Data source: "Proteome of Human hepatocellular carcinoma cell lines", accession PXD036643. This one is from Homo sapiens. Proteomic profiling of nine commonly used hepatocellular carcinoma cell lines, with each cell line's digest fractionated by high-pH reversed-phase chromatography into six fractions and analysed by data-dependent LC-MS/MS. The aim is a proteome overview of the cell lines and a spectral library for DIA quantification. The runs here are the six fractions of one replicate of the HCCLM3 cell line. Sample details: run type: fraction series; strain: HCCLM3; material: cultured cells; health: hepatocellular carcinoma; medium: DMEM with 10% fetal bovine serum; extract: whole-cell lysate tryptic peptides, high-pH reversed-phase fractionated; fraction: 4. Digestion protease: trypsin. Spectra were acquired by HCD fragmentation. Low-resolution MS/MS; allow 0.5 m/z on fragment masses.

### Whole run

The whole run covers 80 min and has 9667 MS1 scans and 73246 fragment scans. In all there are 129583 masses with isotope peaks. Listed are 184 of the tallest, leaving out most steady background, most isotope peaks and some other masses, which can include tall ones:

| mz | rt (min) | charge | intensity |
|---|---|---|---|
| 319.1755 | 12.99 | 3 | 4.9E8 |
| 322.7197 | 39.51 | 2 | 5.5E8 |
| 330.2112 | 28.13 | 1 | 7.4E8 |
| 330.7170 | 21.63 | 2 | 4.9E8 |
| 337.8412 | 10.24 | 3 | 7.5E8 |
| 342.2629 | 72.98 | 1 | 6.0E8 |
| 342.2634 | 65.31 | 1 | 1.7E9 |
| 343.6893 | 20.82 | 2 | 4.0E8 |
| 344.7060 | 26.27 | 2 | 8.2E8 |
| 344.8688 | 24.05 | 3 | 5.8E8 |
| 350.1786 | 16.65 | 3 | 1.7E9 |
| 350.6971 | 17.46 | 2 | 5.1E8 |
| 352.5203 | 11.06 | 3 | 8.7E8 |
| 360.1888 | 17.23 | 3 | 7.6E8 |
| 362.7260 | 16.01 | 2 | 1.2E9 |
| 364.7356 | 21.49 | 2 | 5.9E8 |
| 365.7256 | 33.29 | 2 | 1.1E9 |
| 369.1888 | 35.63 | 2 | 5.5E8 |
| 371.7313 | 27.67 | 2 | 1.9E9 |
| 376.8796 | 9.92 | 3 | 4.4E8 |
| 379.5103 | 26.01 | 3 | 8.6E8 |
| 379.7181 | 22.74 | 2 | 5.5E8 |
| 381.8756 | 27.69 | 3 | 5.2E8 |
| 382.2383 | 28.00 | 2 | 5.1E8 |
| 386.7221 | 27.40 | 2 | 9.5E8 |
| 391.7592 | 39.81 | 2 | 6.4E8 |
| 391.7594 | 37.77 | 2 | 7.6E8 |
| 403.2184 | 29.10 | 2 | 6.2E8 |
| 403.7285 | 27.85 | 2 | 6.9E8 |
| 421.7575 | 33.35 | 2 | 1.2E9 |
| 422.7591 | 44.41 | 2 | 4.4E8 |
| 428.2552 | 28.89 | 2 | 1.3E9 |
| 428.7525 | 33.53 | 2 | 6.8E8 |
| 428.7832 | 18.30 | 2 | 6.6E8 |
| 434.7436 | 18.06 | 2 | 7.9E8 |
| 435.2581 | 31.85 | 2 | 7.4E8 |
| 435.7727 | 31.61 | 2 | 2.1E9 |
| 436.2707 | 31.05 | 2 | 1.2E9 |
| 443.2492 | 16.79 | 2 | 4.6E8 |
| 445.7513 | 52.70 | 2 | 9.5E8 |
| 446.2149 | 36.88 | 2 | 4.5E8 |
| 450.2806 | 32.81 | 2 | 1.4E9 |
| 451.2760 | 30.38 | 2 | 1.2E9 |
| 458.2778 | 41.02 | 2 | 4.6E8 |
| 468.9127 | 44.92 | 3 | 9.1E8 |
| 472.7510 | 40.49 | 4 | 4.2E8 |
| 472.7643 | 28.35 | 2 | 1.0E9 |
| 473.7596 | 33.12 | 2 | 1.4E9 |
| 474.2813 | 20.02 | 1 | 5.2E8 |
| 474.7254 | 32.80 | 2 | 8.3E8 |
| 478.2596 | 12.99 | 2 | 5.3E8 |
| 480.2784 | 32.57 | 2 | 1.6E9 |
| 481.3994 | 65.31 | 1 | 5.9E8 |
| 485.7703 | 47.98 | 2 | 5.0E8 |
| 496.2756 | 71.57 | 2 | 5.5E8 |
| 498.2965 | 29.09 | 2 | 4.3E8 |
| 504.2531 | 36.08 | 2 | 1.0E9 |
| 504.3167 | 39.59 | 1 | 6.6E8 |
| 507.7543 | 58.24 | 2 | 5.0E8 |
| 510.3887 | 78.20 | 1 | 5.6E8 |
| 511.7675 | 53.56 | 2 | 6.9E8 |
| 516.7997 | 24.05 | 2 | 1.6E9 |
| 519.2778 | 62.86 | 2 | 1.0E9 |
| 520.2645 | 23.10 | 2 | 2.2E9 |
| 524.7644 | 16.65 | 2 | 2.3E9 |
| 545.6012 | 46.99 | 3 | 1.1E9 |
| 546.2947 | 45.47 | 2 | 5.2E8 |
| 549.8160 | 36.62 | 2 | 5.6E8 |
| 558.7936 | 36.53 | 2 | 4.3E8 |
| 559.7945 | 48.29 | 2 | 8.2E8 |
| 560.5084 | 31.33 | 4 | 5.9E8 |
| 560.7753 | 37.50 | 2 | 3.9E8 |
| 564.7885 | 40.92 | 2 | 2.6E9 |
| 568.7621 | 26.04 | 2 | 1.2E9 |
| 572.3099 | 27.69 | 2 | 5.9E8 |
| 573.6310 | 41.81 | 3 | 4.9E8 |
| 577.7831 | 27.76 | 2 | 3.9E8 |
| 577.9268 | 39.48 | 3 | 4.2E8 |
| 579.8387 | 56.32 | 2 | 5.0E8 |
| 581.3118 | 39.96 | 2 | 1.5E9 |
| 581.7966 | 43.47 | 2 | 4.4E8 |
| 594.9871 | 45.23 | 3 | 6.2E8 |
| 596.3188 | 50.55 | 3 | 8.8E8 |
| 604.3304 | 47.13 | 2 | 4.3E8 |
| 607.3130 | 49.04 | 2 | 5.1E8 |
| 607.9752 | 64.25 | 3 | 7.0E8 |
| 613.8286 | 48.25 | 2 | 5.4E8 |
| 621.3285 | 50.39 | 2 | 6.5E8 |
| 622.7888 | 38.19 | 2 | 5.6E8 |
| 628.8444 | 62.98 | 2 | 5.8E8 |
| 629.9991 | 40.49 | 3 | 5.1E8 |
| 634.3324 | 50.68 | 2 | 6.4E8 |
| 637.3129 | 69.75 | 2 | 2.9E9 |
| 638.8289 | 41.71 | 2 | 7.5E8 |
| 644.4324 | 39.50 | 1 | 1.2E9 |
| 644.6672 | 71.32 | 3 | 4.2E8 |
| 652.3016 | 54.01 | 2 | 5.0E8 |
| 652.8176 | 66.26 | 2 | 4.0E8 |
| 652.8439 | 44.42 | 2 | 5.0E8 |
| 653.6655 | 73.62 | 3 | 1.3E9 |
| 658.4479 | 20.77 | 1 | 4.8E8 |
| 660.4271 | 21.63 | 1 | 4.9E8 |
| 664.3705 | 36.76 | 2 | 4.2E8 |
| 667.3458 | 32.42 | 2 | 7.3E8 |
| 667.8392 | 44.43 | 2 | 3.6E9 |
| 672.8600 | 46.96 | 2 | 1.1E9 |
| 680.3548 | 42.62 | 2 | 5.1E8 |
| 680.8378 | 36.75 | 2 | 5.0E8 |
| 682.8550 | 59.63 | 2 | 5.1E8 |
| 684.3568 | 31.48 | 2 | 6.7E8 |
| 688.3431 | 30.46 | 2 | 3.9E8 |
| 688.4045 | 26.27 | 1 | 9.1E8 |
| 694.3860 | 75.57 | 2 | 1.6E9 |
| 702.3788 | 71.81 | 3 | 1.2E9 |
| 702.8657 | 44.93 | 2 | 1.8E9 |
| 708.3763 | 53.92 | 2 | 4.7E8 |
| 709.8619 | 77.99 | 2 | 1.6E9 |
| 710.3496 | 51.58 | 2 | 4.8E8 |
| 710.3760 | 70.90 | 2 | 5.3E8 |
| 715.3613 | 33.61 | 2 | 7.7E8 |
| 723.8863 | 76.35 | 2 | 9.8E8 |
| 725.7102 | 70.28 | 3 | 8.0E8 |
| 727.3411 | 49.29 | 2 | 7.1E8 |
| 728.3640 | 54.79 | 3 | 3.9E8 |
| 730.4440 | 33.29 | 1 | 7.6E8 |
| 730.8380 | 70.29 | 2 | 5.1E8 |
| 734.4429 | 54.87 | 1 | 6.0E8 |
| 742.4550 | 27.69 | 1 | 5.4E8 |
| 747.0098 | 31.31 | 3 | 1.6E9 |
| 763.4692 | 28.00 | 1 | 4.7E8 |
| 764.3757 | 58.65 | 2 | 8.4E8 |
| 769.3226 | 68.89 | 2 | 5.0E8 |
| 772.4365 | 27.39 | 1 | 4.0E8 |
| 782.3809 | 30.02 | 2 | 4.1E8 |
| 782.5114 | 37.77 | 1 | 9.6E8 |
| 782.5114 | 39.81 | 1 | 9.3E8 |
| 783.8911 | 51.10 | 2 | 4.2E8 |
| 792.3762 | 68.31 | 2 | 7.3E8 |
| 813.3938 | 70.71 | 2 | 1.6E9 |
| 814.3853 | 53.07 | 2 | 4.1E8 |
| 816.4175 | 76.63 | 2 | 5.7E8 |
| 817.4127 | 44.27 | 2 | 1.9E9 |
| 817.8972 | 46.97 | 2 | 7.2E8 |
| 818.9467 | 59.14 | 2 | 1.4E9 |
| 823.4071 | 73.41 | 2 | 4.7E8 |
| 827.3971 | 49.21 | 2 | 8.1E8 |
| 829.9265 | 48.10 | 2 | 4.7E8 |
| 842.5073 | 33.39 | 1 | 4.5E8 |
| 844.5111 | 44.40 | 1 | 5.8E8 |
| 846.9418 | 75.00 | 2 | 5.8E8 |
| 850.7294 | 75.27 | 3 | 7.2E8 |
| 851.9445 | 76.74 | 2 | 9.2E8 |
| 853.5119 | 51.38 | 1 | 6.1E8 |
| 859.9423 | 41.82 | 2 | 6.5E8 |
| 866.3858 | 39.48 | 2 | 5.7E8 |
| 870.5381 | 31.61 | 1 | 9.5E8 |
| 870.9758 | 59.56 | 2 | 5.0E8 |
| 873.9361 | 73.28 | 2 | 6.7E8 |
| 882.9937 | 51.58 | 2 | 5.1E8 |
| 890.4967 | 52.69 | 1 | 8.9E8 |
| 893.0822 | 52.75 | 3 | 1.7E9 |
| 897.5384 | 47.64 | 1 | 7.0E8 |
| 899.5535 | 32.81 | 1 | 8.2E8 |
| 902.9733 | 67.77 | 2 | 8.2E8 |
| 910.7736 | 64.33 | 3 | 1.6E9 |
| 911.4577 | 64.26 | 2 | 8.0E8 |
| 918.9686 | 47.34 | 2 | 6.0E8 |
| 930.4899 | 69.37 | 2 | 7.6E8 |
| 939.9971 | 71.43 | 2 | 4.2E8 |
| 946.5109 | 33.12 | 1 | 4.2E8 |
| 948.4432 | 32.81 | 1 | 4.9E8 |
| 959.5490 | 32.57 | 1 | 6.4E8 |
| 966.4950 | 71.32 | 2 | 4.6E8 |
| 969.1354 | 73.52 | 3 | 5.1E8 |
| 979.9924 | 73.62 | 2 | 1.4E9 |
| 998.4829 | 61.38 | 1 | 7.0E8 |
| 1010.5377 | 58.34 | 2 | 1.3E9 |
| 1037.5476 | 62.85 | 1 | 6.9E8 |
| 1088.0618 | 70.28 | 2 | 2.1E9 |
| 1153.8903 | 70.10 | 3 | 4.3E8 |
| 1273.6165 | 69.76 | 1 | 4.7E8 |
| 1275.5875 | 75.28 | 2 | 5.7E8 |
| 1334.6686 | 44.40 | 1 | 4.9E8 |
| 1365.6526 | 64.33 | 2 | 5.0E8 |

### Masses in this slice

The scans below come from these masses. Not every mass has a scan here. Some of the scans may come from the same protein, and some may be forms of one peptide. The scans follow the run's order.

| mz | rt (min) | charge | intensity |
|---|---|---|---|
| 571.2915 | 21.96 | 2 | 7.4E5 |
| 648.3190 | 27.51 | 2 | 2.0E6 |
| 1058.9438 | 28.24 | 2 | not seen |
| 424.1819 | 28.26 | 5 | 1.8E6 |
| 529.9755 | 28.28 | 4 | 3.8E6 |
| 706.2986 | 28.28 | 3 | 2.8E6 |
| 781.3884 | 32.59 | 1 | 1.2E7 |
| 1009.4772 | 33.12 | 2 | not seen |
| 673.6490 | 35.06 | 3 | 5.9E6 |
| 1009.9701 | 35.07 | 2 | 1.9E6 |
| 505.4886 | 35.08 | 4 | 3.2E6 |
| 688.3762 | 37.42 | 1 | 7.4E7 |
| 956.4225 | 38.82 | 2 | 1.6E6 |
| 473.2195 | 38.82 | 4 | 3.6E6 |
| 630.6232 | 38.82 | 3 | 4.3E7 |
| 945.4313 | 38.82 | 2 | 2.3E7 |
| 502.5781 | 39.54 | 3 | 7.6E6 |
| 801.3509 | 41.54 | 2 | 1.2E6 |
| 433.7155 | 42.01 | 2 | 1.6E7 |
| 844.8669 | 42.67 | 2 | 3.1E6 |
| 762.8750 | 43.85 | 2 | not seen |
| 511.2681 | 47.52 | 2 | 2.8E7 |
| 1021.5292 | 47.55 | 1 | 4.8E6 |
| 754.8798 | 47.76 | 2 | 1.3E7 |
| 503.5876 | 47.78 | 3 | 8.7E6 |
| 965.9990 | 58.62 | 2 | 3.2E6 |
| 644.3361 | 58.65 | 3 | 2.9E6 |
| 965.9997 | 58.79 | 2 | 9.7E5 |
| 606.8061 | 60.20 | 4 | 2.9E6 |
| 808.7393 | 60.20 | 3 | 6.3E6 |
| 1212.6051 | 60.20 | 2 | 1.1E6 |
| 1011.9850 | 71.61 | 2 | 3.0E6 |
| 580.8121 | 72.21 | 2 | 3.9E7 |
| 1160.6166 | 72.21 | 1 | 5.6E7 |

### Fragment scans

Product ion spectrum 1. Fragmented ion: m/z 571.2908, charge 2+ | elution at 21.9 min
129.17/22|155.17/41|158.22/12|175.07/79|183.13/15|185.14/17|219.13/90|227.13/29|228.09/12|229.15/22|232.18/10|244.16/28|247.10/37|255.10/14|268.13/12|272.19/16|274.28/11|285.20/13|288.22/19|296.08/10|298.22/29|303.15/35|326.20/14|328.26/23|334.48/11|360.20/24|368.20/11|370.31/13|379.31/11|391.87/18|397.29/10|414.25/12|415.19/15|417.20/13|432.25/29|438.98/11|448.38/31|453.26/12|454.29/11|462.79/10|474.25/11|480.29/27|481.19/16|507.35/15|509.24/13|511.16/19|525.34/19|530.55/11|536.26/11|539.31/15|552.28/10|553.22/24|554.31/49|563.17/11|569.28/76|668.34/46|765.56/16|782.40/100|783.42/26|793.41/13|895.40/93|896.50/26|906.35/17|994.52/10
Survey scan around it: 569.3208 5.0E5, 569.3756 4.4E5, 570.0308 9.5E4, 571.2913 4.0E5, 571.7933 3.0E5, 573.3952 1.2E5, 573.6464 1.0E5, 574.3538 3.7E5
Proposed sequence: M(ox)VINVHEAGR (secure)
Source protein: Hepatocyte growth factor receptor (MET, P08581)
Ions assigned: 175.07 [y1] | 219.13 [a2] | 229.15 [b2-H2O] | 232.18 [y2] | 247.10 [b2] | 285.20 [y3-H2O or y5^2] | 303.15 [y3] | 360.20 [b3] | 391.87 [y7^2] | 415.19 [y4-NH3] | 432.25 [y4] | 448.38 [y8^2] | 474.25 [b4] | 552.28 [y5-NH3] | 569.28 [y5] | 668.34 [y6] | 782.40 [y7] | 783.42 [y7 isotope] | 895.40 [y8] | 896.50 [y8 isotope] | 994.52 [y9]

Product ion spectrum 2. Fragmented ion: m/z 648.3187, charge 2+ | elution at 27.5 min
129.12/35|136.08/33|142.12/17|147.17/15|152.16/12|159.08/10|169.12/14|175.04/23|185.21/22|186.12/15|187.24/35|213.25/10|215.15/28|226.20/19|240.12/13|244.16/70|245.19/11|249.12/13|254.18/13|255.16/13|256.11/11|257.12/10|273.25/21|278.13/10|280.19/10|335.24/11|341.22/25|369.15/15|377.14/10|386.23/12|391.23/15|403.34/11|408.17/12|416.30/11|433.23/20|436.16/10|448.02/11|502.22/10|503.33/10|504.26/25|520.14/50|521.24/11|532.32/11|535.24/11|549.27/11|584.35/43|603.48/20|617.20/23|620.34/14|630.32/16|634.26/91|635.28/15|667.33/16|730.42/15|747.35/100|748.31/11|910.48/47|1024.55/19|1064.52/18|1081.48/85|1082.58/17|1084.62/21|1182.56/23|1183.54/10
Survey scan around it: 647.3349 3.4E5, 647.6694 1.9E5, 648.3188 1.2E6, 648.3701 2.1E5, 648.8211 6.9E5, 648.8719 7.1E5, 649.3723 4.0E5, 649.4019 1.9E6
Proposed sequence: LTGNYLNSGNSR (secure)
Source protein: Hepatocyte growth factor receptor (MET, P08581)
Ions assigned: 136.08 [imm. Y] | 175.04 [y1] | 187.24 [a2] | 215.15 [b2] | 244.16 [a3] | 254.18 [b3-H2O] | 369.15 [b4-NH3] | 386.23 [b4] | 433.23 [y4] | 502.22 [y5-H2O] | 520.14 [y5] | 532.32 [b5-NH3 or y10-H2O^2] | 549.27 [b5] | 634.26 [y6] | 635.28 [y6 isotope] | 747.35 [y7] | 748.31 [y7 isotope] | 910.48 [y8] | 1024.55 [y9] | 1081.48 [y10] | 1082.58 [y10 isotope] | 1182.56 [y11] | 1183.54 [y11 isotope]

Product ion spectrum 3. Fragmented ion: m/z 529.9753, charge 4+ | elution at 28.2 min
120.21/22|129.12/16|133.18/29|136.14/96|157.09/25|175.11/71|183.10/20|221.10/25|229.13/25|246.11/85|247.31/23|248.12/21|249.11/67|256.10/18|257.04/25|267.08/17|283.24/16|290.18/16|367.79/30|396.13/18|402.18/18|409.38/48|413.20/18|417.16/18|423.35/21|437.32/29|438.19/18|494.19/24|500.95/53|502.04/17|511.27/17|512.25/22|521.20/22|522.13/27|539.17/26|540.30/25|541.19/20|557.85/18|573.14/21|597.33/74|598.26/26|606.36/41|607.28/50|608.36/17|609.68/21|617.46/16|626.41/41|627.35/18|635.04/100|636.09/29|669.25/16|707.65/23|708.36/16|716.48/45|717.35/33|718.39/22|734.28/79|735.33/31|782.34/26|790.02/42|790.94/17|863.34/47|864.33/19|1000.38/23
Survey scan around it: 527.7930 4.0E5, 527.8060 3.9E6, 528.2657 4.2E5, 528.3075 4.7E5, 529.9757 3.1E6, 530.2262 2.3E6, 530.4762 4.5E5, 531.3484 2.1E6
Proposed sequence: C(cam)LQHFYGPNHEHC(cam)FN(deam)R (secure)
Source protein: Hepatocyte growth factor receptor (MET, P08581)
Ions assigned: 120.21 [imm. F] | 136.14 [imm. Y] | 157.09 [y1-H2O] | 175.11 [y1] | 246.11 [a2] | 256.10 [b2-H2O] | 290.18 [y2] | 367.79 [y5^2] | 402.18 [b3] | 437.32 [y3] | 500.95 [y7^2] | 511.27 [a4] | 521.20 [b4-H2O] | 539.17 [b4] | 557.85 [y8^2] | 597.33 [y4] | 598.26 [y4 isotope] | 606.36 [y9^2] | 635.04 [y10^2] | 669.25 [b5-NH3] | 716.48 [y11^2] | 734.28 [y5] | 735.33 [y5 isotope] | 790.02 [y12^2] | 863.34 [y6] | 864.33 [y6 isotope] | 1000.38 [y7]

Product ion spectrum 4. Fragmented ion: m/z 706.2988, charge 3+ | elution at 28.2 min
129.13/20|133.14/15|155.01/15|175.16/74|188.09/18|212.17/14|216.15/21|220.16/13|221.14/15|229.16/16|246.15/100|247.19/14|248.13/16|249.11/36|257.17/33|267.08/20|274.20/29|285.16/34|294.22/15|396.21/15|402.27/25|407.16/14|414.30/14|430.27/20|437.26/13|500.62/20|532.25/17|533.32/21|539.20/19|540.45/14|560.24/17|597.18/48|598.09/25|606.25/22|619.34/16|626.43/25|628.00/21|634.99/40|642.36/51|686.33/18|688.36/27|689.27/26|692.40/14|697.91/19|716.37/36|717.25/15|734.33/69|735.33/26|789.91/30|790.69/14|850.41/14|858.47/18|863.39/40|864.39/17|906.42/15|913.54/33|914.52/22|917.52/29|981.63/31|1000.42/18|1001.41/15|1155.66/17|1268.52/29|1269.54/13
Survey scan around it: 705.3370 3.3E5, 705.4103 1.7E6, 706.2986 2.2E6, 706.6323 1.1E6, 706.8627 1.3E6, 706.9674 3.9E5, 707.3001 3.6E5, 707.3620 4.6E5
Same neutral mass as scan 3, in a different charge state and at about the same time. Recurring here: that scan's y3, y4, y5, y6, y7, y9^2, y10^2 and y12^2.
Proposed sequence: C(cam)LQHFYGPNHEHC(cam)FN(deam)R (secure)
Source protein: Hepatocyte growth factor receptor (MET, P08581)
Ions assigned: 133.14 [a1] | 175.16 [y1] | 246.15 [a2] | 274.20 [b2] | 402.27 [b3] | 437.26 [y3] | 539.20 [b4] | 597.18 [y4] | 598.09 [y4 isotope] | 606.25 [y9^2] | 628.00 [b10^2] | 634.99 [y10^2] | 686.33 [b5] | 692.40 [b11^2] | 716.37 [y11^2 or y5-H2O] | 734.33 [y5] | 735.33 [y5 isotope] | 789.91 [y12^2] | 858.47 [y13^2] | 863.39 [y6] | 864.39 [y6 isotope] | 906.42 [b7] | 913.54 [y14-H2O^2] | 1000.42 [y7] | 1268.52 [y10] | 1269.54 [y10 isotope]

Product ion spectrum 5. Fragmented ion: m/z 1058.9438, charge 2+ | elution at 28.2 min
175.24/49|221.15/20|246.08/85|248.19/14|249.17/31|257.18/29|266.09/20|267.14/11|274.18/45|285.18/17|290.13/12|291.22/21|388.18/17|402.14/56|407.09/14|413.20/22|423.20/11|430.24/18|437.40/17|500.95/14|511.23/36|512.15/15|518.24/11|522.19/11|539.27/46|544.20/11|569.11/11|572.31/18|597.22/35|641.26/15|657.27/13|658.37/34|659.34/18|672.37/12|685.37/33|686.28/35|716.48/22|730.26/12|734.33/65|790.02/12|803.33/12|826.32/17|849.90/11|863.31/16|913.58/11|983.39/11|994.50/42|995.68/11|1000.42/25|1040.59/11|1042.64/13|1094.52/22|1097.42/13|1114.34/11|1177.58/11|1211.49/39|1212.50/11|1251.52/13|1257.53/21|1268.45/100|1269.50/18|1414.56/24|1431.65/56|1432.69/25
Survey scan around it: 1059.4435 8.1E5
The same neutral mass as scan 3, at another charge and at about the same time. Shared peaks include that scan's y1, y2, y4, y5, y6, y7, y11^2 and y12^2.
Proposed sequence: C(cam)LQHFYGPNHEHC(cam)FN(deam)R (secure)
Source protein: Hepatocyte growth factor receptor (MET, P08581)
Ions assigned: 175.24 [y1] | 246.08 [a2] | 274.18 [b2] | 290.13 [y2] | 402.14 [b3] | 511.23 [a4] | 522.19 [b4-NH3] | 539.27 [b4] | 597.22 [y4] | 658.37 [a5] | 686.28 [b5] | 716.48 [y11^2] | 734.33 [y5] | 790.02 [y12^2] | 863.31 [y6] | 913.58 [y14-H2O^2] | 983.39 [y7-NH3] | 1000.42 [y7] | 1097.42 [y8-NH3] | 1114.34 [y8] | 1211.49 [y9] | 1212.50 [y9 isotope] | 1251.52 [y10-NH3] | 1268.45 [y10] | 1269.50 [y10 isotope] | 1414.56 [y11-NH3] | 1431.65 [y11] | 1432.69 [y11 isotope]

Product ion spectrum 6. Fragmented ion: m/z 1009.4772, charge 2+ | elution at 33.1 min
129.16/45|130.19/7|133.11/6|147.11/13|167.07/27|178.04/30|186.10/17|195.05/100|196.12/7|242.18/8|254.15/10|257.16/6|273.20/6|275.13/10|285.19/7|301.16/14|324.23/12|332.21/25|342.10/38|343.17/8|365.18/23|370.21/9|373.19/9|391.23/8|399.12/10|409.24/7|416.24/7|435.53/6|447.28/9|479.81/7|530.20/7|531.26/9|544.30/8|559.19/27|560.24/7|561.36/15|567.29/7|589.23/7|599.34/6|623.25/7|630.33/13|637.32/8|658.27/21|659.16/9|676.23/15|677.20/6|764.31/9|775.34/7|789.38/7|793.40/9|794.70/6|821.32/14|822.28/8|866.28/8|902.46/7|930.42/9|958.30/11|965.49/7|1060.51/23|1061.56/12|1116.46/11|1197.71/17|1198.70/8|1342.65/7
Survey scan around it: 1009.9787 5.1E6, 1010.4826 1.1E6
Proposed sequence: GHFGC(cam)VYHGTLLDNDGKK (secure)
Source protein: Hepatocyte growth factor receptor (MET, P08581)
Ions assigned: 129.16 [y1-H2O] | 147.11 [y1] | 167.07 [a2] | 178.04 [b2-NH3] | 195.05 [b2] | 257.16 [y2-H2O] | 275.13 [y2] | 324.23 [b3-H2O] | 332.21 [y3] | 342.10 [b3] | 399.12 [b4] | 447.28 [y4] | 531.26 [a5 or y10^2] | 544.30 [y5-NH3] | 559.19 [b5] | 560.24 [b5 isotope] | 561.36 [y5] | 599.34 [y11^2] | 630.33 [a6] | 658.27 [b6] | 659.16 [b6 isotope] | 676.23 [y6] | 677.20 [y6 isotope] | 789.38 [y7] | 793.40 [a7] | 821.32 [b7] | 822.28 [b7 isotope] | 902.46 [y8] | 930.42 [a8] | 958.30 [b8] | 1060.51 [y10] | 1061.56 [y10 isotope] | 1116.46 [b10] | 1197.71 [y11] | 1198.70 [y11 isotope]

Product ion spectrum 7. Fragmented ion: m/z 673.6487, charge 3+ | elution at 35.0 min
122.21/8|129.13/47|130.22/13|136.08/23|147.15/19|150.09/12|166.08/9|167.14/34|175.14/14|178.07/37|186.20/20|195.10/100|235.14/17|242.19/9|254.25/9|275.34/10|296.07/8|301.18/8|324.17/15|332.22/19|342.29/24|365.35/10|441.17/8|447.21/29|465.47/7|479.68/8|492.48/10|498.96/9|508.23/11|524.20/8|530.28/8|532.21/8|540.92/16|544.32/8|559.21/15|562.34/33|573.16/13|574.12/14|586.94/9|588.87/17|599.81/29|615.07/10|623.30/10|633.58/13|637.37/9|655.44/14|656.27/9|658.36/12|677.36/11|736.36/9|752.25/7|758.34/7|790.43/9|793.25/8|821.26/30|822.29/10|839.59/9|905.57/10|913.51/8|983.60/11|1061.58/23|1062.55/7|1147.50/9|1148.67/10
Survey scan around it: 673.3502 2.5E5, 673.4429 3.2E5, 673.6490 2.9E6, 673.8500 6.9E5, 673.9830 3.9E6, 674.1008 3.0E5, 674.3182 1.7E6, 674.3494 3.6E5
Against scan 6, this peptide measures about 0.98 Da heavier. The peaks in common include that scan's b5, b6, b7, y1, y2, y3, y4 and y11^2.
Proposed sequence: GHFGC(cam)VYHGTLLDN(deam)DGKK (secure)
Source protein: Hepatocyte growth factor receptor (MET, P08581)
Ions assigned: 129.13 [y1-H2O] | 136.08 [imm. Y] | 147.15 [y1] | 167.14 [a2] | 195.10 [b2] | 275.34 [y2] | 324.17 [b3-H2O] | 332.22 [y3] | 342.29 [b3] | 447.21 [y4] | 479.68 [b8^2] | 508.23 [b9^2] | 544.32 [y5-H2O] | 559.21 [b5] | 562.34 [y5] | 599.81 [y11^2] | 658.36 [b6] | 677.36 [y6] | 790.43 [y7] | 821.26 [b7] | 822.29 [b7 isotope] | 839.59 [y15^2] | 1061.58 [y10] | 1062.55 [y10 isotope]

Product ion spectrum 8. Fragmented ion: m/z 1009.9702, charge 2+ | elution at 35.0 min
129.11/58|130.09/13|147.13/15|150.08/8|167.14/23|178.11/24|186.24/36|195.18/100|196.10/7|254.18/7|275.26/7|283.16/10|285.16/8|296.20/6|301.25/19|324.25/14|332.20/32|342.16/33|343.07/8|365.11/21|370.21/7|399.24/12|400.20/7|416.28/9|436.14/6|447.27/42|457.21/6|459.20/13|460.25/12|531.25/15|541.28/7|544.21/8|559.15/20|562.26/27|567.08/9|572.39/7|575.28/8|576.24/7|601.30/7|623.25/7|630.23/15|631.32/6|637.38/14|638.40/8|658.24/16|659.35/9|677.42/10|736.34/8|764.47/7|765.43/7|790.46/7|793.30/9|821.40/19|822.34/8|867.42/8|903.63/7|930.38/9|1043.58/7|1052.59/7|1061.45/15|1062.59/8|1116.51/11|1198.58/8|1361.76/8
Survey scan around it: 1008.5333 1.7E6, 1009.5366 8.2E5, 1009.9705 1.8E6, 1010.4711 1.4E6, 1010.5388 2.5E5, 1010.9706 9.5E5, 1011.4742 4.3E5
The same neutral mass as scan 7, in a different charge state and at about the same time. Recurring here: scan 7's y1, y2, y3, y4, y5, y6, y7 and y10.
Proposed sequence: GHFGC(cam)VYHGTLLDN(deam)DGKK (secure)
Source protein: Hepatocyte growth factor receptor (MET, P08581)
Ions assigned: 129.11 [y1-H2O] | 147.13 [y1] | 167.14 [a2] | 178.11 [b2-NH3] | 195.18 [b2] | 275.26 [y2] | 324.25 [b3-H2O] | 332.20 [y3] | 342.16 [b3] | 399.24 [b4] | 447.27 [y4] | 531.25 [a5 or y10^2] | 541.28 [b5-H2O] | 544.21 [y5-H2O] | 559.15 [b5] | 562.26 [y5] | 630.23 [a6] | 658.24 [b6] | 677.42 [y6] | 790.46 [y7] | 793.30 [a7] | 821.40 [b7] | 822.34 [b7 isotope] | 903.63 [y8] | 930.38 [a8] | 1043.58 [y10-H2O] | 1061.45 [y10] | 1062.59 [y10 isotope] | 1116.51 [b10] | 1198.58 [y11] | 1361.76 [y12]

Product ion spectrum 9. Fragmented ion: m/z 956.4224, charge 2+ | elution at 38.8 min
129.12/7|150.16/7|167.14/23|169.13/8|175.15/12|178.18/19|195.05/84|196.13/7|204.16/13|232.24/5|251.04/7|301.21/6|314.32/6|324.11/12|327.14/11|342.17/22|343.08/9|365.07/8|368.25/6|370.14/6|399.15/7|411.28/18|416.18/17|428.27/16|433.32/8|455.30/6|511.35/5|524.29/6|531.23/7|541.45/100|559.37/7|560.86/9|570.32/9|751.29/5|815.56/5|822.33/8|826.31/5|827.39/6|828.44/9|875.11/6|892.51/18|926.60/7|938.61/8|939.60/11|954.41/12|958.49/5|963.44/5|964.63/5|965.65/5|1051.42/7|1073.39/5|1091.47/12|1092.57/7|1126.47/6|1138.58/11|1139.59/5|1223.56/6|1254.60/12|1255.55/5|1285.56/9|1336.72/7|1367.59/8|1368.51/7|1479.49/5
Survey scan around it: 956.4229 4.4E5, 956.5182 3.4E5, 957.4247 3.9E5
Relative to scan 6, this peptide measures about 106.11 Da lighter. Recurring here: scan 6's b2, b3, b4, b5 and b8. Moved by the same mass: that scan's y6 to 570.32 (y5 here), y10 to 954.41 (y9 here), y11 to 1091.47 (y10 here).
Proposed sequence: GHFGC(cam)VYHGTLLDNDGK and a sodium ion in place of a proton (+21.982 Da), position not fixed by the fragments (probable)
Source protein: Hepatocyte growth factor receptor (MET, P08581)
Ions assigned: 129.12 [y1-H2O] | 167.14 [a2] | 195.05 [b2] | 204.16 [y2] | 301.21 [y3-H2O] | 314.32 [a3] | 324.11 [b3-H2O] | 342.17 [b3] | 399.15 [b4] | 416.18 [y4-NH3] | 433.32 [y4] | 531.23 [a5] | 541.45 [b5-H2O] | 559.37 [b5] | 570.32 [y5] | 954.41 [y9] | 958.49 [b8] | 1073.39 [y10-H2O] | 1091.47 [y10] | 1092.57 [y10 isotope] | 1254.60 [y11] | 1255.55 [y11 isotope] | 1336.72 [y12-NH3] | 1479.49 [b13]

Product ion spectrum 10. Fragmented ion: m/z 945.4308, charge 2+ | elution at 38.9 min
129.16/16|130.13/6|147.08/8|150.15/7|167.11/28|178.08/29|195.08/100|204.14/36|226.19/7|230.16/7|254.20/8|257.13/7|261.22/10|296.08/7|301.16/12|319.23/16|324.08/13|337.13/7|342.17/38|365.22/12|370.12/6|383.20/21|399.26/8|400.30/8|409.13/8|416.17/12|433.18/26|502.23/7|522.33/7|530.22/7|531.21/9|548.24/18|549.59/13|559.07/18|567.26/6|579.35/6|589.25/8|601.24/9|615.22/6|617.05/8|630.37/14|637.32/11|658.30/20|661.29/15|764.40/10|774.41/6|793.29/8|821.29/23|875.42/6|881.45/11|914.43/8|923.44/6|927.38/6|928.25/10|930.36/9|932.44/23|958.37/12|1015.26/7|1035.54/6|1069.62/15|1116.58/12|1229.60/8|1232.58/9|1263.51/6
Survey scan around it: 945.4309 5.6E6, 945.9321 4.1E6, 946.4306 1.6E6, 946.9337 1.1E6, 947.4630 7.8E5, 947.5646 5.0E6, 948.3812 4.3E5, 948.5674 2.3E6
Against scan 9, this peptide measures about 21.98 Da lighter. Shared peaks include scan 9's b2, b3, b4, b8, y2 and y4. Moved by the same mass: scan 9's y5 to 548.24, y9 to 932.44, y10 to 1069.62, y11 to 1232.58.
Proposed sequence: GHFGC(cam)VYHGTLLDNDGK (secure)
Source protein: Hepatocyte growth factor receptor (MET, P08581)
Ions assigned: 129.16 [y1-H2O] | 147.08 [y1] | 167.11 [a2] | 178.08 [b2-NH3] | 195.08 [b2] | 204.14 [y2] | 301.16 [y3-H2O] | 319.23 [y3] | 324.08 [b3-H2O] | 342.17 [b3] | 399.26 [b4] | 416.17 [y4-NH3] | 433.18 [y4] | 530.22 [y5-H2O] | 531.21 [a5 or y5-NH3] | 548.24 [y5] | 617.05 [y11^2] | 630.37 [a6] | 658.30 [b6] | 661.29 [y6] | 774.41 [y7] | 793.29 [a7] | 821.29 [b7] | 875.42 [y8] | 914.43 [y9-H2O] | 930.36 [a8] | 932.44 [y9] | 958.37 [b8] | 1069.62 [y10] | 1116.58 [b10] | 1229.60 [b11] | 1232.58 [y11]

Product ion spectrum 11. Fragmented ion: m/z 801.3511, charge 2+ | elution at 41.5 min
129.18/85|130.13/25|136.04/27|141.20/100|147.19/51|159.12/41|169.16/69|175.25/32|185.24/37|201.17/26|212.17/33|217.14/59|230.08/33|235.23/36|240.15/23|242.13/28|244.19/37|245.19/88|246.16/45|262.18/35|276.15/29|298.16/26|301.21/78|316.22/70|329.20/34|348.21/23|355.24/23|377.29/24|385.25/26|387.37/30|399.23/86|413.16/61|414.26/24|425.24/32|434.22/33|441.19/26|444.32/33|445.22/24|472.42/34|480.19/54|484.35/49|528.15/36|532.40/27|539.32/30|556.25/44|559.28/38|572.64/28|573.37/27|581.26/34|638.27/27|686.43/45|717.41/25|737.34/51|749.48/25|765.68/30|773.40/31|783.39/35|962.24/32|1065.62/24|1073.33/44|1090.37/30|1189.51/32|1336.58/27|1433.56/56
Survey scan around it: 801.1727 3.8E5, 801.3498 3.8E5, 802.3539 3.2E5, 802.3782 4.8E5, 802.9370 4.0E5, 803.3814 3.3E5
Proposed sequence: APPFVQC(cam)GWC(cam)HDK (secure)
Source protein: Hepatocyte growth factor receptor (MET, P08581)
Ions assigned: 129.18 [y1-H2O] | 141.20 [a2] | 147.19 [y1] | 159.12 [imm. W] | 169.16 [b2] | 262.18 [y2] | 385.25 [a4] | 399.23 [y3] | 413.16 [b4] | 484.35 [a5] | 559.28 [y4] | 717.41 [y11^2] | 962.24 [y7] | 1090.37 [y8] | 1189.51 [y9] | 1336.58 [y10] | 1433.56 [y11]

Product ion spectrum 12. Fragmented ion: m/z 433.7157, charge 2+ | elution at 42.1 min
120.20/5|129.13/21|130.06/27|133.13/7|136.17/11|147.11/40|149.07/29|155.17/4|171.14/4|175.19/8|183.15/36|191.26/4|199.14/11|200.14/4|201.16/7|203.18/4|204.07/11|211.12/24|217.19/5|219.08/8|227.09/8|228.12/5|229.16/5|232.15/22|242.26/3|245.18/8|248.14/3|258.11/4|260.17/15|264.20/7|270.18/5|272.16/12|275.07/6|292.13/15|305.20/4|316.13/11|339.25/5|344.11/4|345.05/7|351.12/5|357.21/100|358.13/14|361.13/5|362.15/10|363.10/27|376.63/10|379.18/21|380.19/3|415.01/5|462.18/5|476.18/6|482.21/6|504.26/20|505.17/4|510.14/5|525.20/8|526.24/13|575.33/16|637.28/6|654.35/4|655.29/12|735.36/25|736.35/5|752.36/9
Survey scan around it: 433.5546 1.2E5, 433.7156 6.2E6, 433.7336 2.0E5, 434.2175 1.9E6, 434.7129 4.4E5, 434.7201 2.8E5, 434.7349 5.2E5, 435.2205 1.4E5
Proposed sequence: MC(cam)AFPIK (secure)
Source protein: Hepatocyte growth factor receptor (MET, P08581)
Ions assigned: 120.20 [imm. F] | 129.13 [y1-H2O] | 130.06 [y1-NH3] | 147.11 [y1] | 242.26 [y2-H2O] | 260.17 [y2] | 292.13 [b2] | 339.25 [y3-H2O] | 345.05 [b3-H2O] | 357.21 [y3] | 358.13 [y3 isotope] | 363.10 [b3] | 482.21 [a4] | 504.26 [y4] | 505.17 [y4 isotope] | 510.14 [b4] | 575.33 [y5] | 735.36 [y6] | 736.35 [y6 isotope]

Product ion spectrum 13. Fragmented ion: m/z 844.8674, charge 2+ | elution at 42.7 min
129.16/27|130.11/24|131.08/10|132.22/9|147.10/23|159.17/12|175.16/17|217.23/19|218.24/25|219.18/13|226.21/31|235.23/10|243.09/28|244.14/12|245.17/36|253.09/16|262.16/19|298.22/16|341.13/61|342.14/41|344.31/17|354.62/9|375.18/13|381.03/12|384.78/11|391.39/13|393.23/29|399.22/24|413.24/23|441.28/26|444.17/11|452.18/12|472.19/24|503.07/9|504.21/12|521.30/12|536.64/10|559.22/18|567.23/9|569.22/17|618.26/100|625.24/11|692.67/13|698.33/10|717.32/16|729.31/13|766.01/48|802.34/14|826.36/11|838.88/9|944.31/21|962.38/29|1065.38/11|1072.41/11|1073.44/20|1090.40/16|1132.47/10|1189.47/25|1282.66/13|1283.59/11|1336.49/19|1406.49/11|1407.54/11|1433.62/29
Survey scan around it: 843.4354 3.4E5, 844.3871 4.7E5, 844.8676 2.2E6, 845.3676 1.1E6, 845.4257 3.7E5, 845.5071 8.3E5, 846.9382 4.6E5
Against scan 11, the neutral mass is about 87.03 Da heavier. Shared peaks include that scan's y3, y4, y7, y8, y9, y10, y11 and y11^2.
Proposed sequence: SAPPFVQC(cam)GWC(cam)HDK (secure)
Source protein: Hepatocyte growth factor receptor (MET, P08581)
Ions assigned: 129.16 [y1-H2O] | 147.10 [y1] | 245.17 [y2-NH3] | 262.16 [y2] | 399.22 [y3] | 472.19 [a5] | 559.22 [y4] | 717.32 [y11^2] | 766.01 [y12^2] | 802.34 [y6] | 944.31 [y7-H2O or b9] | 962.38 [y7] | 1072.41 [y8-H2O] | 1090.40 [y8] | 1189.47 [y9] | 1336.49 [y10] | 1433.62 [y11]

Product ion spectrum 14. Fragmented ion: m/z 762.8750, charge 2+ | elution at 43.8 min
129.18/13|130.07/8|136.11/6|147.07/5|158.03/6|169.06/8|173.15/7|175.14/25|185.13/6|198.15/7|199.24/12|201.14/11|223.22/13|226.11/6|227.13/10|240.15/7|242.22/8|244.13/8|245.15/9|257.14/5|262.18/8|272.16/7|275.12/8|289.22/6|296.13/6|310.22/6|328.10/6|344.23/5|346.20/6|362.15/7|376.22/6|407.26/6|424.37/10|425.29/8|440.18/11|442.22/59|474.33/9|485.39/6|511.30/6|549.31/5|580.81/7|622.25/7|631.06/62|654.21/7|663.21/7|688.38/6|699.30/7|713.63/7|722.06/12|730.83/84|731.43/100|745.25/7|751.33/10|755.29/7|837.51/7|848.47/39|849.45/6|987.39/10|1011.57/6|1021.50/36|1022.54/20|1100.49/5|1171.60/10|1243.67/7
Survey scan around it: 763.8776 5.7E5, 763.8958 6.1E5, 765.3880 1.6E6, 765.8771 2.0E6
Proposed sequence: AEM(ox)RPSFSELVSR (probable)
Source protein: Hepatocyte growth factor receptor (MET, P08581)
Ions assigned: 158.03 [y1-NH3] | 173.15 [a2] | 175.14 [y1] | 201.14 [b2] | 244.13 [y2-H2O] | 245.15 [y2-NH3] | 262.18 [y2] | 344.23 [y3-NH3] | 474.33 [y4] | 511.30 [y9^2] | 688.38 [b6] | 837.51 [y7] | 1021.50 [y9] | 1022.54 [y9 isotope]

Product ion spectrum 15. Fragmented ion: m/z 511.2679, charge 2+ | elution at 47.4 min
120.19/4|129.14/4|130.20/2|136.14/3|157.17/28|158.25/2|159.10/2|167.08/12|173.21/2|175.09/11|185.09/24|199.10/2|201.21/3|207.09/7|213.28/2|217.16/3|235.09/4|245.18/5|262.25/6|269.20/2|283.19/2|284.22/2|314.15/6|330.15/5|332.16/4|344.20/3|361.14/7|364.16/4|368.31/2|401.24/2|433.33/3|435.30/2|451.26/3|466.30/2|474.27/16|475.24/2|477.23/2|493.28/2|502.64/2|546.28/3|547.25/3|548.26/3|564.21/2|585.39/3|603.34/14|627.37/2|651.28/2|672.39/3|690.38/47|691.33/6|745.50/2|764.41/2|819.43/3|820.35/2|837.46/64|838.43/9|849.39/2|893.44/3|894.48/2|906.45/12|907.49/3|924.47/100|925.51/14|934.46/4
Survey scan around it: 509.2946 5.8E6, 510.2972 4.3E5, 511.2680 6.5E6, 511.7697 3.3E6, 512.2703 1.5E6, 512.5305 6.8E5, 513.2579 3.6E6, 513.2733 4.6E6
Relative to scan 14, this peptide measures about 503.21 Da lighter. The peaks in common include that scan's y1, y2, y4 and y7. Moved by the same mass: that scan's b6 to 185.09 (b2 here).
Proposed sequence: PSFSELVSR (secure)
Source protein: Hepatocyte growth factor receptor (MET, P08581)
Ions assigned: 120.19 [imm. F] | 157.17 [a2 or y1-H2O] | 167.08 [b2-H2O] | 175.09 [y1] | 185.09 [b2] | 245.18 [y2-NH3] | 262.25 [y2] | 314.15 [b3-H2O] | 332.16 [b3] | 344.20 [y3-NH3] | 361.14 [y3] | 401.24 [b4-H2O] | 474.27 [y4] | 475.24 [y4 isotope] | 548.26 [b5] | 585.39 [y5-H2O] | 603.34 [y5] | 672.39 [y6-H2O] | 690.38 [y6] | 691.33 [y6 isotope] | 837.46 [y7] | 838.43 [y7 isotope] | 906.45 [y8-H2O] | 924.47 [y8] | 925.51 [y8 isotope]

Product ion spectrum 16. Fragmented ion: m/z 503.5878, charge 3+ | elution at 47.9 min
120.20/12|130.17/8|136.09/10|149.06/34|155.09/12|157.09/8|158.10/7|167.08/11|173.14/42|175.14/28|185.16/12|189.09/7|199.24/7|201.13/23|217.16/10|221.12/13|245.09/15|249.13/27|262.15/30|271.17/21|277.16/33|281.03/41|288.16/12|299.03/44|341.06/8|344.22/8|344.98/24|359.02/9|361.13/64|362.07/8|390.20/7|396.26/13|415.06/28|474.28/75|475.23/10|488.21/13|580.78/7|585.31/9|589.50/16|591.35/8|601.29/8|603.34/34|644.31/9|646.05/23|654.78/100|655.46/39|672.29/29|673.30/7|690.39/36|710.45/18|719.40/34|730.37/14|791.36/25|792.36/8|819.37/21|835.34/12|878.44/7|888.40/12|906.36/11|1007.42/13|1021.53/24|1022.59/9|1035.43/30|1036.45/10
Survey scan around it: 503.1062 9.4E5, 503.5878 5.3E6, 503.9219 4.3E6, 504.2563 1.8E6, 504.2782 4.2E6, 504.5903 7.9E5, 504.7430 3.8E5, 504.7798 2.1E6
Compared with scan 14, the neutral mass is about 15.99 Da lighter. Shared peaks include that scan's b2, y1, y2, y4 and y9. Shifted by that mass: that scan's b6 to 672.29.
Proposed sequence: AEMRPSFSELVSR (secure)
Source protein: Hepatocyte growth factor receptor (MET, P08581)
Ions assigned: 120.20 [imm. F] | 157.09 [y1-H2O] | 173.14 [a2] | 175.14 [y1] | 201.13 [b2] | 245.09 [y2-NH3 or b4^2] | 262.15 [y2] | 344.22 [y3-NH3] | 361.13 [y3] | 362.07 [y3 isotope] | 474.28 [y4] | 475.23 [y4 isotope] | 488.21 [b4] | 585.31 [b5] | 589.50 [y10^2] | 603.34 [y5] | 654.78 [y11^2] | 672.29 [b6] | 690.39 [y6] | 719.40 [y12^2] | 819.37 [b7] | 878.44 [a8] | 888.40 [b8-H2O] | 906.36 [b8] | 1021.53 [y9] | 1022.59 [y9 isotope] | 1035.43 [b9] | 1036.45 [b9 isotope]

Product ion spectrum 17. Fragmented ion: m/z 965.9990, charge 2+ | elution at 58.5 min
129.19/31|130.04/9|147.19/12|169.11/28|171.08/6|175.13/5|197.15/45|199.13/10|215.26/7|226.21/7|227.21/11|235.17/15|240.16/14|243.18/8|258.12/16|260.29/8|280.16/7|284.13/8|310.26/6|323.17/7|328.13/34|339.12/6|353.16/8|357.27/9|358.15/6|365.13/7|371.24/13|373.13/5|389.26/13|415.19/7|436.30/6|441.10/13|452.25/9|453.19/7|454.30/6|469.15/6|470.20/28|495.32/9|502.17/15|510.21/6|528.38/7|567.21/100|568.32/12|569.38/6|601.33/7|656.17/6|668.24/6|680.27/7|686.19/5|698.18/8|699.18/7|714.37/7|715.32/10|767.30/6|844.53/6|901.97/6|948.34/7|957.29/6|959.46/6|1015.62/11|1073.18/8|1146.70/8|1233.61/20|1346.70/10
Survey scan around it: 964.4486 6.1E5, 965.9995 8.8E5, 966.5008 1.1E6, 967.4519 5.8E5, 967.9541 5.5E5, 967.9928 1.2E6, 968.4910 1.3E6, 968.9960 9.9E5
Proposed sequence: EKPVMISMGNENVLEIK (secure)
Source protein: Hepatocyte growth factor receptor (MET, P08581)
Ions assigned: 129.19 [y1-H2O] | 147.19 [y1] | 240.16 [b2-H2O] | 243.18 [y2-NH3] | 258.12 [b2] | 260.29 [y2] | 371.24 [y3-H2O] | 389.26 [y3] | 436.30 [b4-H2O] | 502.17 [y4] | 567.21 [b5-H2O] | 601.33 [y5] | 680.27 [b6-H2O] | 715.32 [y6] | 767.30 [b7-H2O] | 844.53 [y7] | 1015.62 [y9] | 1146.70 [y10] | 1233.61 [y11] | 1346.70 [y12]

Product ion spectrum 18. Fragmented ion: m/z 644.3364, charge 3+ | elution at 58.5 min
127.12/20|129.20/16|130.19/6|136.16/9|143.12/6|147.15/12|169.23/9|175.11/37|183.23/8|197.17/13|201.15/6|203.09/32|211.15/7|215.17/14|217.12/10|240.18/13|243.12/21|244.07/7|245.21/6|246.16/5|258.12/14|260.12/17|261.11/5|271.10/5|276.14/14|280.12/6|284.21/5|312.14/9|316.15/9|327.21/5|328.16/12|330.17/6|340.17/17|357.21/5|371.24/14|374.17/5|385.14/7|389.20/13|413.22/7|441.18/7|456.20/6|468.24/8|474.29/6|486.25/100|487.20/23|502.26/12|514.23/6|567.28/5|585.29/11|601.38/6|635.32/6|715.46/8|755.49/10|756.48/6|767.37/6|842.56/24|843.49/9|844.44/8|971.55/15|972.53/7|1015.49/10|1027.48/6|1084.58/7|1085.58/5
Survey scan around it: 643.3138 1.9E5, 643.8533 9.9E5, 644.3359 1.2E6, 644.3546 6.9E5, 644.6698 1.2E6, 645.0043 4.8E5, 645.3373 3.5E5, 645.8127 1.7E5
The same neutral mass as scan 17, in a different charge state and at about the same time. Shared peaks include that scan's b2, y1, y2, y3, y4, y5 and y9.
Proposed sequence: EKPVMISMGNENVLEIK (secure)
Source protein: Hepatocyte growth factor receptor (MET, P08581)
Ions assigned: 147.15 [y1] | 240.18 [b2-H2O] | 243.12 [y2-NH3] | 258.12 [b2] | 260.12 [y2] | 327.21 [a3] | 371.24 [y3-H2O] | 389.20 [y3] | 502.26 [y4] | 567.28 [b5-H2O] | 585.29 [b5] | 601.38 [y5] | 767.37 [b7-H2O] | 1015.49 [y9]

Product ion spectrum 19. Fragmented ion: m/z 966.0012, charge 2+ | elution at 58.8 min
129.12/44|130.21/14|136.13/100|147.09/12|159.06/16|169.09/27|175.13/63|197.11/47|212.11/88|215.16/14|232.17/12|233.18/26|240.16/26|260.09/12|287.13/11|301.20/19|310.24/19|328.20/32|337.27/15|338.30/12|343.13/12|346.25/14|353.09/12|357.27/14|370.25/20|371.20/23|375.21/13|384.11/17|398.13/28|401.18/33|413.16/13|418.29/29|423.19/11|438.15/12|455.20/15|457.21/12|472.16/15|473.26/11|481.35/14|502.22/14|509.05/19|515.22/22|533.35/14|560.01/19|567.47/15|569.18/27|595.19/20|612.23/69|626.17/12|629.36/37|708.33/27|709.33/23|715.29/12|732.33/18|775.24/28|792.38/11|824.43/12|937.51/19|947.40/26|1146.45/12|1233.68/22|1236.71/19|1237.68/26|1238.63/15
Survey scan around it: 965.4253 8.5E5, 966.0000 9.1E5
Same neutral mass as scan 18, at another charge and at about the same time. Shared peaks include that scan's y1, y2 and y4.
Proposed sequence: EKPVMISMGNENVLEIK (probable)
Source protein: Hepatocyte growth factor receptor (MET, P08581)
Ions assigned: 129.12 [y1-H2O] | 147.09 [y1] | 240.16 [b2-H2O] | 260.09 [y2] | 337.27 [b3-H2O] | 371.20 [y3-H2O] | 502.22 [y4] | 715.29 [y6] | 1146.45 [y10] | 1233.68 [y11]

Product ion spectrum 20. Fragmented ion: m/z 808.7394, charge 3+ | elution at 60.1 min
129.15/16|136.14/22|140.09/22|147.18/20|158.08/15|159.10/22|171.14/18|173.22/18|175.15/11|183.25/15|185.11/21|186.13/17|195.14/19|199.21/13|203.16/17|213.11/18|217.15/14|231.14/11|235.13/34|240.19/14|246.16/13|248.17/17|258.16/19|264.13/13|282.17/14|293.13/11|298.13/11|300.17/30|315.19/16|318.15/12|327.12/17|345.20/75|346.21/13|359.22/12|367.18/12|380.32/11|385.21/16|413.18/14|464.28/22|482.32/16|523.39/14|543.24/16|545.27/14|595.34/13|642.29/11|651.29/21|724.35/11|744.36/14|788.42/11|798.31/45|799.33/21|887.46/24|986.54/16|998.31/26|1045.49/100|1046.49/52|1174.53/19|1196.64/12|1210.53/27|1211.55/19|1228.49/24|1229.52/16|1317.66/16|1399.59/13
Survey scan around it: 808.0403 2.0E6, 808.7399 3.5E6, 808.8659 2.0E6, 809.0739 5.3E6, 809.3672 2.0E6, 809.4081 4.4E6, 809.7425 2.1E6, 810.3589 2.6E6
Proposed sequence: ETSIFSYREDPIVYEIHPTK (secure)
Source protein: Hepatocyte growth factor receptor (MET, P08581)
Ions assigned: 129.15 [y1-H2O] | 136.14 [imm. Y] | 147.18 [y1] | 173.22 [y3^2] | 203.16 [a2] | 213.11 [b2-H2O] | 231.14 [b2] | 248.17 [y2] | 298.13 [y5^2] | 300.17 [b3-H2O] | 318.15 [b3] | 327.12 [y3-H2O] | 345.20 [y3] | 413.18 [b4-H2O] | 464.28 [y4-H2O] | 482.32 [y4] | 595.34 [y5] | 724.35 [y6] | 887.46 [y7] | 986.54 [y8] | 1045.49 [y17-H2O^2 or y17-NH3^2] | 1196.64 [y10] | 1210.53 [b10-H2O] | 1211.55 [b10-H2O isotope] | 1228.49 [b10] | 1229.52 [b10 isotope]

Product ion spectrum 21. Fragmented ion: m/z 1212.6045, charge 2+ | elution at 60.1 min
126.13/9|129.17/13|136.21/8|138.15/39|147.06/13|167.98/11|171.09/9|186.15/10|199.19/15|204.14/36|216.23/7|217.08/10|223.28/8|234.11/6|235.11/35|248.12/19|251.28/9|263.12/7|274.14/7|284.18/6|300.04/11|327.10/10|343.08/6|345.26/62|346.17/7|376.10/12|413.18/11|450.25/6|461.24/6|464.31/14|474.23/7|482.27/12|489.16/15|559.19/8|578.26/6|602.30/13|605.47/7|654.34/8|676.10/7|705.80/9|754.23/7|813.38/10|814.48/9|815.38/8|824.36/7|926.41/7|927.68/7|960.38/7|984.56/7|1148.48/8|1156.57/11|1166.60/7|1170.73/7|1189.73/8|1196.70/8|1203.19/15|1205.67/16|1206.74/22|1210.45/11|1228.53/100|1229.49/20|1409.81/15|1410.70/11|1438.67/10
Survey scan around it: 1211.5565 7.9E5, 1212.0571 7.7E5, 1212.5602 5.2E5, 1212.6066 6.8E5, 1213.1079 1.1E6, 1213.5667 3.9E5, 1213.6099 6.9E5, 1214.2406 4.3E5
The same neutral mass as scan 20, in a different charge state and at about the same time. Shared peaks include scan 20's b10, y1, y2, y3, y4 and y10.
Proposed sequence: ETSIFSYREDPIVYEIHPTK (probable)
Source protein: Hepatocyte growth factor receptor (MET, P08581)
Ions assigned: 129.17 [y1-H2O] | 136.21 [imm. Y] | 147.06 [y1] | 248.12 [y2] | 300.04 [b3-H2O] | 327.10 [y3-H2O] | 345.26 [y3] | 413.18 [b4-H2O] | 464.31 [y4-H2O] | 482.27 [y4] | 984.56 [b8] | 1196.70 [y10] | 1210.45 [b10-H2O] | 1228.53 [b10] | 1229.49 [b10 isotope] | 1438.67 [b12]

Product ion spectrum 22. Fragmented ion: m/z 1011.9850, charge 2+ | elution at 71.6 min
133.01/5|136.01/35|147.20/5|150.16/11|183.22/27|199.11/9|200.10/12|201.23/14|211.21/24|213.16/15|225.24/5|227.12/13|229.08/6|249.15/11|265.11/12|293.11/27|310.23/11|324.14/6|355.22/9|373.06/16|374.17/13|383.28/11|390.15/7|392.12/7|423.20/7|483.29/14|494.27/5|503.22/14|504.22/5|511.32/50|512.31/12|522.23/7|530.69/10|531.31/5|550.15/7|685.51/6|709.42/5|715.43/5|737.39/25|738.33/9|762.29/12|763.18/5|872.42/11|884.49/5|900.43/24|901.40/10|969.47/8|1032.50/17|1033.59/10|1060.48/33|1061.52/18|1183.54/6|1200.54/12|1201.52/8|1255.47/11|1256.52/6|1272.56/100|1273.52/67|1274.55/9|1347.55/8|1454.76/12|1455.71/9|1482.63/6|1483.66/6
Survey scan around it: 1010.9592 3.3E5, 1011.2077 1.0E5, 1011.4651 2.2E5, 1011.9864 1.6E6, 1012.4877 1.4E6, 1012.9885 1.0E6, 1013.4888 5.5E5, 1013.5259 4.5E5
Proposed sequence: RLLQPEYC(cam)PDPLYEVM (secure)
Source protein: Hepatocyte growth factor receptor (MET, P08581)
Ions assigned: 133.01 [y1-NH3] | 136.01 [imm. Y] | 150.16 [y1] | 249.15 [y2] | 355.22 [a3] | 383.28 [b3] | 483.29 [a4] | 494.27 [b4-NH3] | 511.32 [b4] | 512.31 [b4 isotope] | 530.69 [b8^2] | 709.42 [a6] | 737.39 [b6] | 738.33 [b6 isotope] | 872.42 [a7] | 900.43 [b7] | 901.40 [b7 isotope] | 1032.50 [a8] | 1060.48 [b8] | 1061.52 [b8 isotope] | 1255.47 [b10-NH3] | 1256.52 [b10-NH3 isotope] | 1272.56 [b10] | 1273.52 [b10 isotope] | 1454.76 [a12] | 1482.63 [b12] | 1483.66 [b12 isotope]

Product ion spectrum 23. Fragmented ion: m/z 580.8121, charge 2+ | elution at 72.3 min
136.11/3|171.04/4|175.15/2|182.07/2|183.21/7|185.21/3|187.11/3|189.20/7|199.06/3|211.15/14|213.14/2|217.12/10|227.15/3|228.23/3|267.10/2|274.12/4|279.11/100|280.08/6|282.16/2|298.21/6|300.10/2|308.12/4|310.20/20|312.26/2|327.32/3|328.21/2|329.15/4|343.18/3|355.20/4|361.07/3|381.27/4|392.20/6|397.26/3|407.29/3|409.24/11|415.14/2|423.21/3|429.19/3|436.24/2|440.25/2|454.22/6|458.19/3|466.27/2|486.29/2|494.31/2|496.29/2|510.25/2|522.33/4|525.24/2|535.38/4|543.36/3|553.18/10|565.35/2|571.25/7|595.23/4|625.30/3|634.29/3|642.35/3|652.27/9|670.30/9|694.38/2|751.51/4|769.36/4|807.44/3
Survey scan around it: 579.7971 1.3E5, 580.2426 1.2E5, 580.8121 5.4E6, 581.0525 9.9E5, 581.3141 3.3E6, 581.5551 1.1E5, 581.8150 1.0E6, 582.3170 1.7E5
Proposed sequence: SEGSPLVVLPY (secure)
Source protein: Hepatocyte growth factor receptor (MET, P08581)
Ions assigned: 136.11 [imm. Y] | 182.07 [y1] | 199.06 [b2-H2O] | 217.12 [b2] | 274.12 [b3] | 279.11 [y2] | 343.18 [b4-H2O] | 361.07 [b4] | 392.20 [y3] | 440.25 [b5-H2O] | 458.19 [b5] | 553.18 [b6-H2O] | 571.25 [b6] | 642.35 [a7] | 652.27 [b7-H2O] | 670.30 [b7] | 769.36 [b8]

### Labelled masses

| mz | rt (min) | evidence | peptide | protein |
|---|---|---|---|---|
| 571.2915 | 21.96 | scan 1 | M(ox)VINVHEAGR | MET |
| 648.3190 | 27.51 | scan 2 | LTGNYLNSGNSR | MET |
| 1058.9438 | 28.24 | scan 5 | C(cam)LQHFYGPNHEHC(cam)FN(deam)R | MET |
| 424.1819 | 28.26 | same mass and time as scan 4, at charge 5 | C(cam)LQHFYGPNHEHC(cam)FN(deam)R | MET |
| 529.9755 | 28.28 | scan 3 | C(cam)LQHFYGPNHEHC(cam)FN(deam)R | MET |
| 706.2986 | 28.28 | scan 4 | C(cam)LQHFYGPNHEHC(cam)FN(deam)R | MET |
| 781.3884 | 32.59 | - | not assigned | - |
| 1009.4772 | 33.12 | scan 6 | GHFGC(cam)VYHGTLLDNDGKK | MET |
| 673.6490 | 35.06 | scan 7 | GHFGC(cam)VYHGTLLDN(deam)DGKK | MET |
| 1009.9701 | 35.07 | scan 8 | GHFGC(cam)VYHGTLLDN(deam)DGKK | MET |
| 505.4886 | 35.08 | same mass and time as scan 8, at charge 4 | GHFGC(cam)VYHGTLLDN(deam)DGKK | MET |
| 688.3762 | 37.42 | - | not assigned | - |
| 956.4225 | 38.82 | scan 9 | GHFGC(cam)VYHGTLLDNDGK + a sodium ion in place of a proton (+21.982 Da) (site open) | MET |
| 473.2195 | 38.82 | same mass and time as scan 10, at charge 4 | GHFGC(cam)VYHGTLLDNDGK | MET |
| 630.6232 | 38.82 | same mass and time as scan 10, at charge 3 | GHFGC(cam)VYHGTLLDNDGK | MET |
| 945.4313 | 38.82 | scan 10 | GHFGC(cam)VYHGTLLDNDGK | MET |
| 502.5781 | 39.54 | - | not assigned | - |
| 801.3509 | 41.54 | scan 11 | APPFVQC(cam)GWC(cam)HDK | MET |
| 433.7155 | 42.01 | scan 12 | MC(cam)AFPIK | MET |
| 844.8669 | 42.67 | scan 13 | SAPPFVQC(cam)GWC(cam)HDK | MET |
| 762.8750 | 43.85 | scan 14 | AEM(ox)RPSFSELVSR | MET |
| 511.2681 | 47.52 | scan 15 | PSFSELVSR | MET |
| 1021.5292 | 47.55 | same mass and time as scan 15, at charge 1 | PSFSELVSR | MET |
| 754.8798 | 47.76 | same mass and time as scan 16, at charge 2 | AEMRPSFSELVSR | MET |
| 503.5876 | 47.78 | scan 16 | AEMRPSFSELVSR | MET |
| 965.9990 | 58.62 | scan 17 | EKPVMISMGNENVLEIK | MET |
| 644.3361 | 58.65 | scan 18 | EKPVMISMGNENVLEIK | MET |
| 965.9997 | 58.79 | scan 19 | EKPVMISMGNENVLEIK | MET |
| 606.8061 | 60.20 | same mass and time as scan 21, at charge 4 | ETSIFSYREDPIVYEIHPTK | MET |
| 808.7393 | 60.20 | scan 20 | ETSIFSYREDPIVYEIHPTK | MET |
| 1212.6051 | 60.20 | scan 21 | ETSIFSYREDPIVYEIHPTK | MET |
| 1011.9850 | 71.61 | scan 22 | RLLQPEYC(cam)PDPLYEVM | MET |
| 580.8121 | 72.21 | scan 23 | SEGSPLVVLPY | MET |
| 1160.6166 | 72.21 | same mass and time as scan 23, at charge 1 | SEGSPLVVLPY | MET |

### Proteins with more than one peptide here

- Scans 1, 2, 3, 4, 5, 6, 7, 8, 9, 10, 11, 12, 13, 14, 15, 16, 17, 18, 19, 20, 21, 22 and 23: 14 peptides of Hepatocyte growth factor receptor (MET, P08581). These scans cover residues 362-368, 385-400, 531-544, 677-688, 732-751, 775-784, 845-861, 1087-1104, 1149-1159, 1301-1316 and 1324-1336 of its 1390 residues.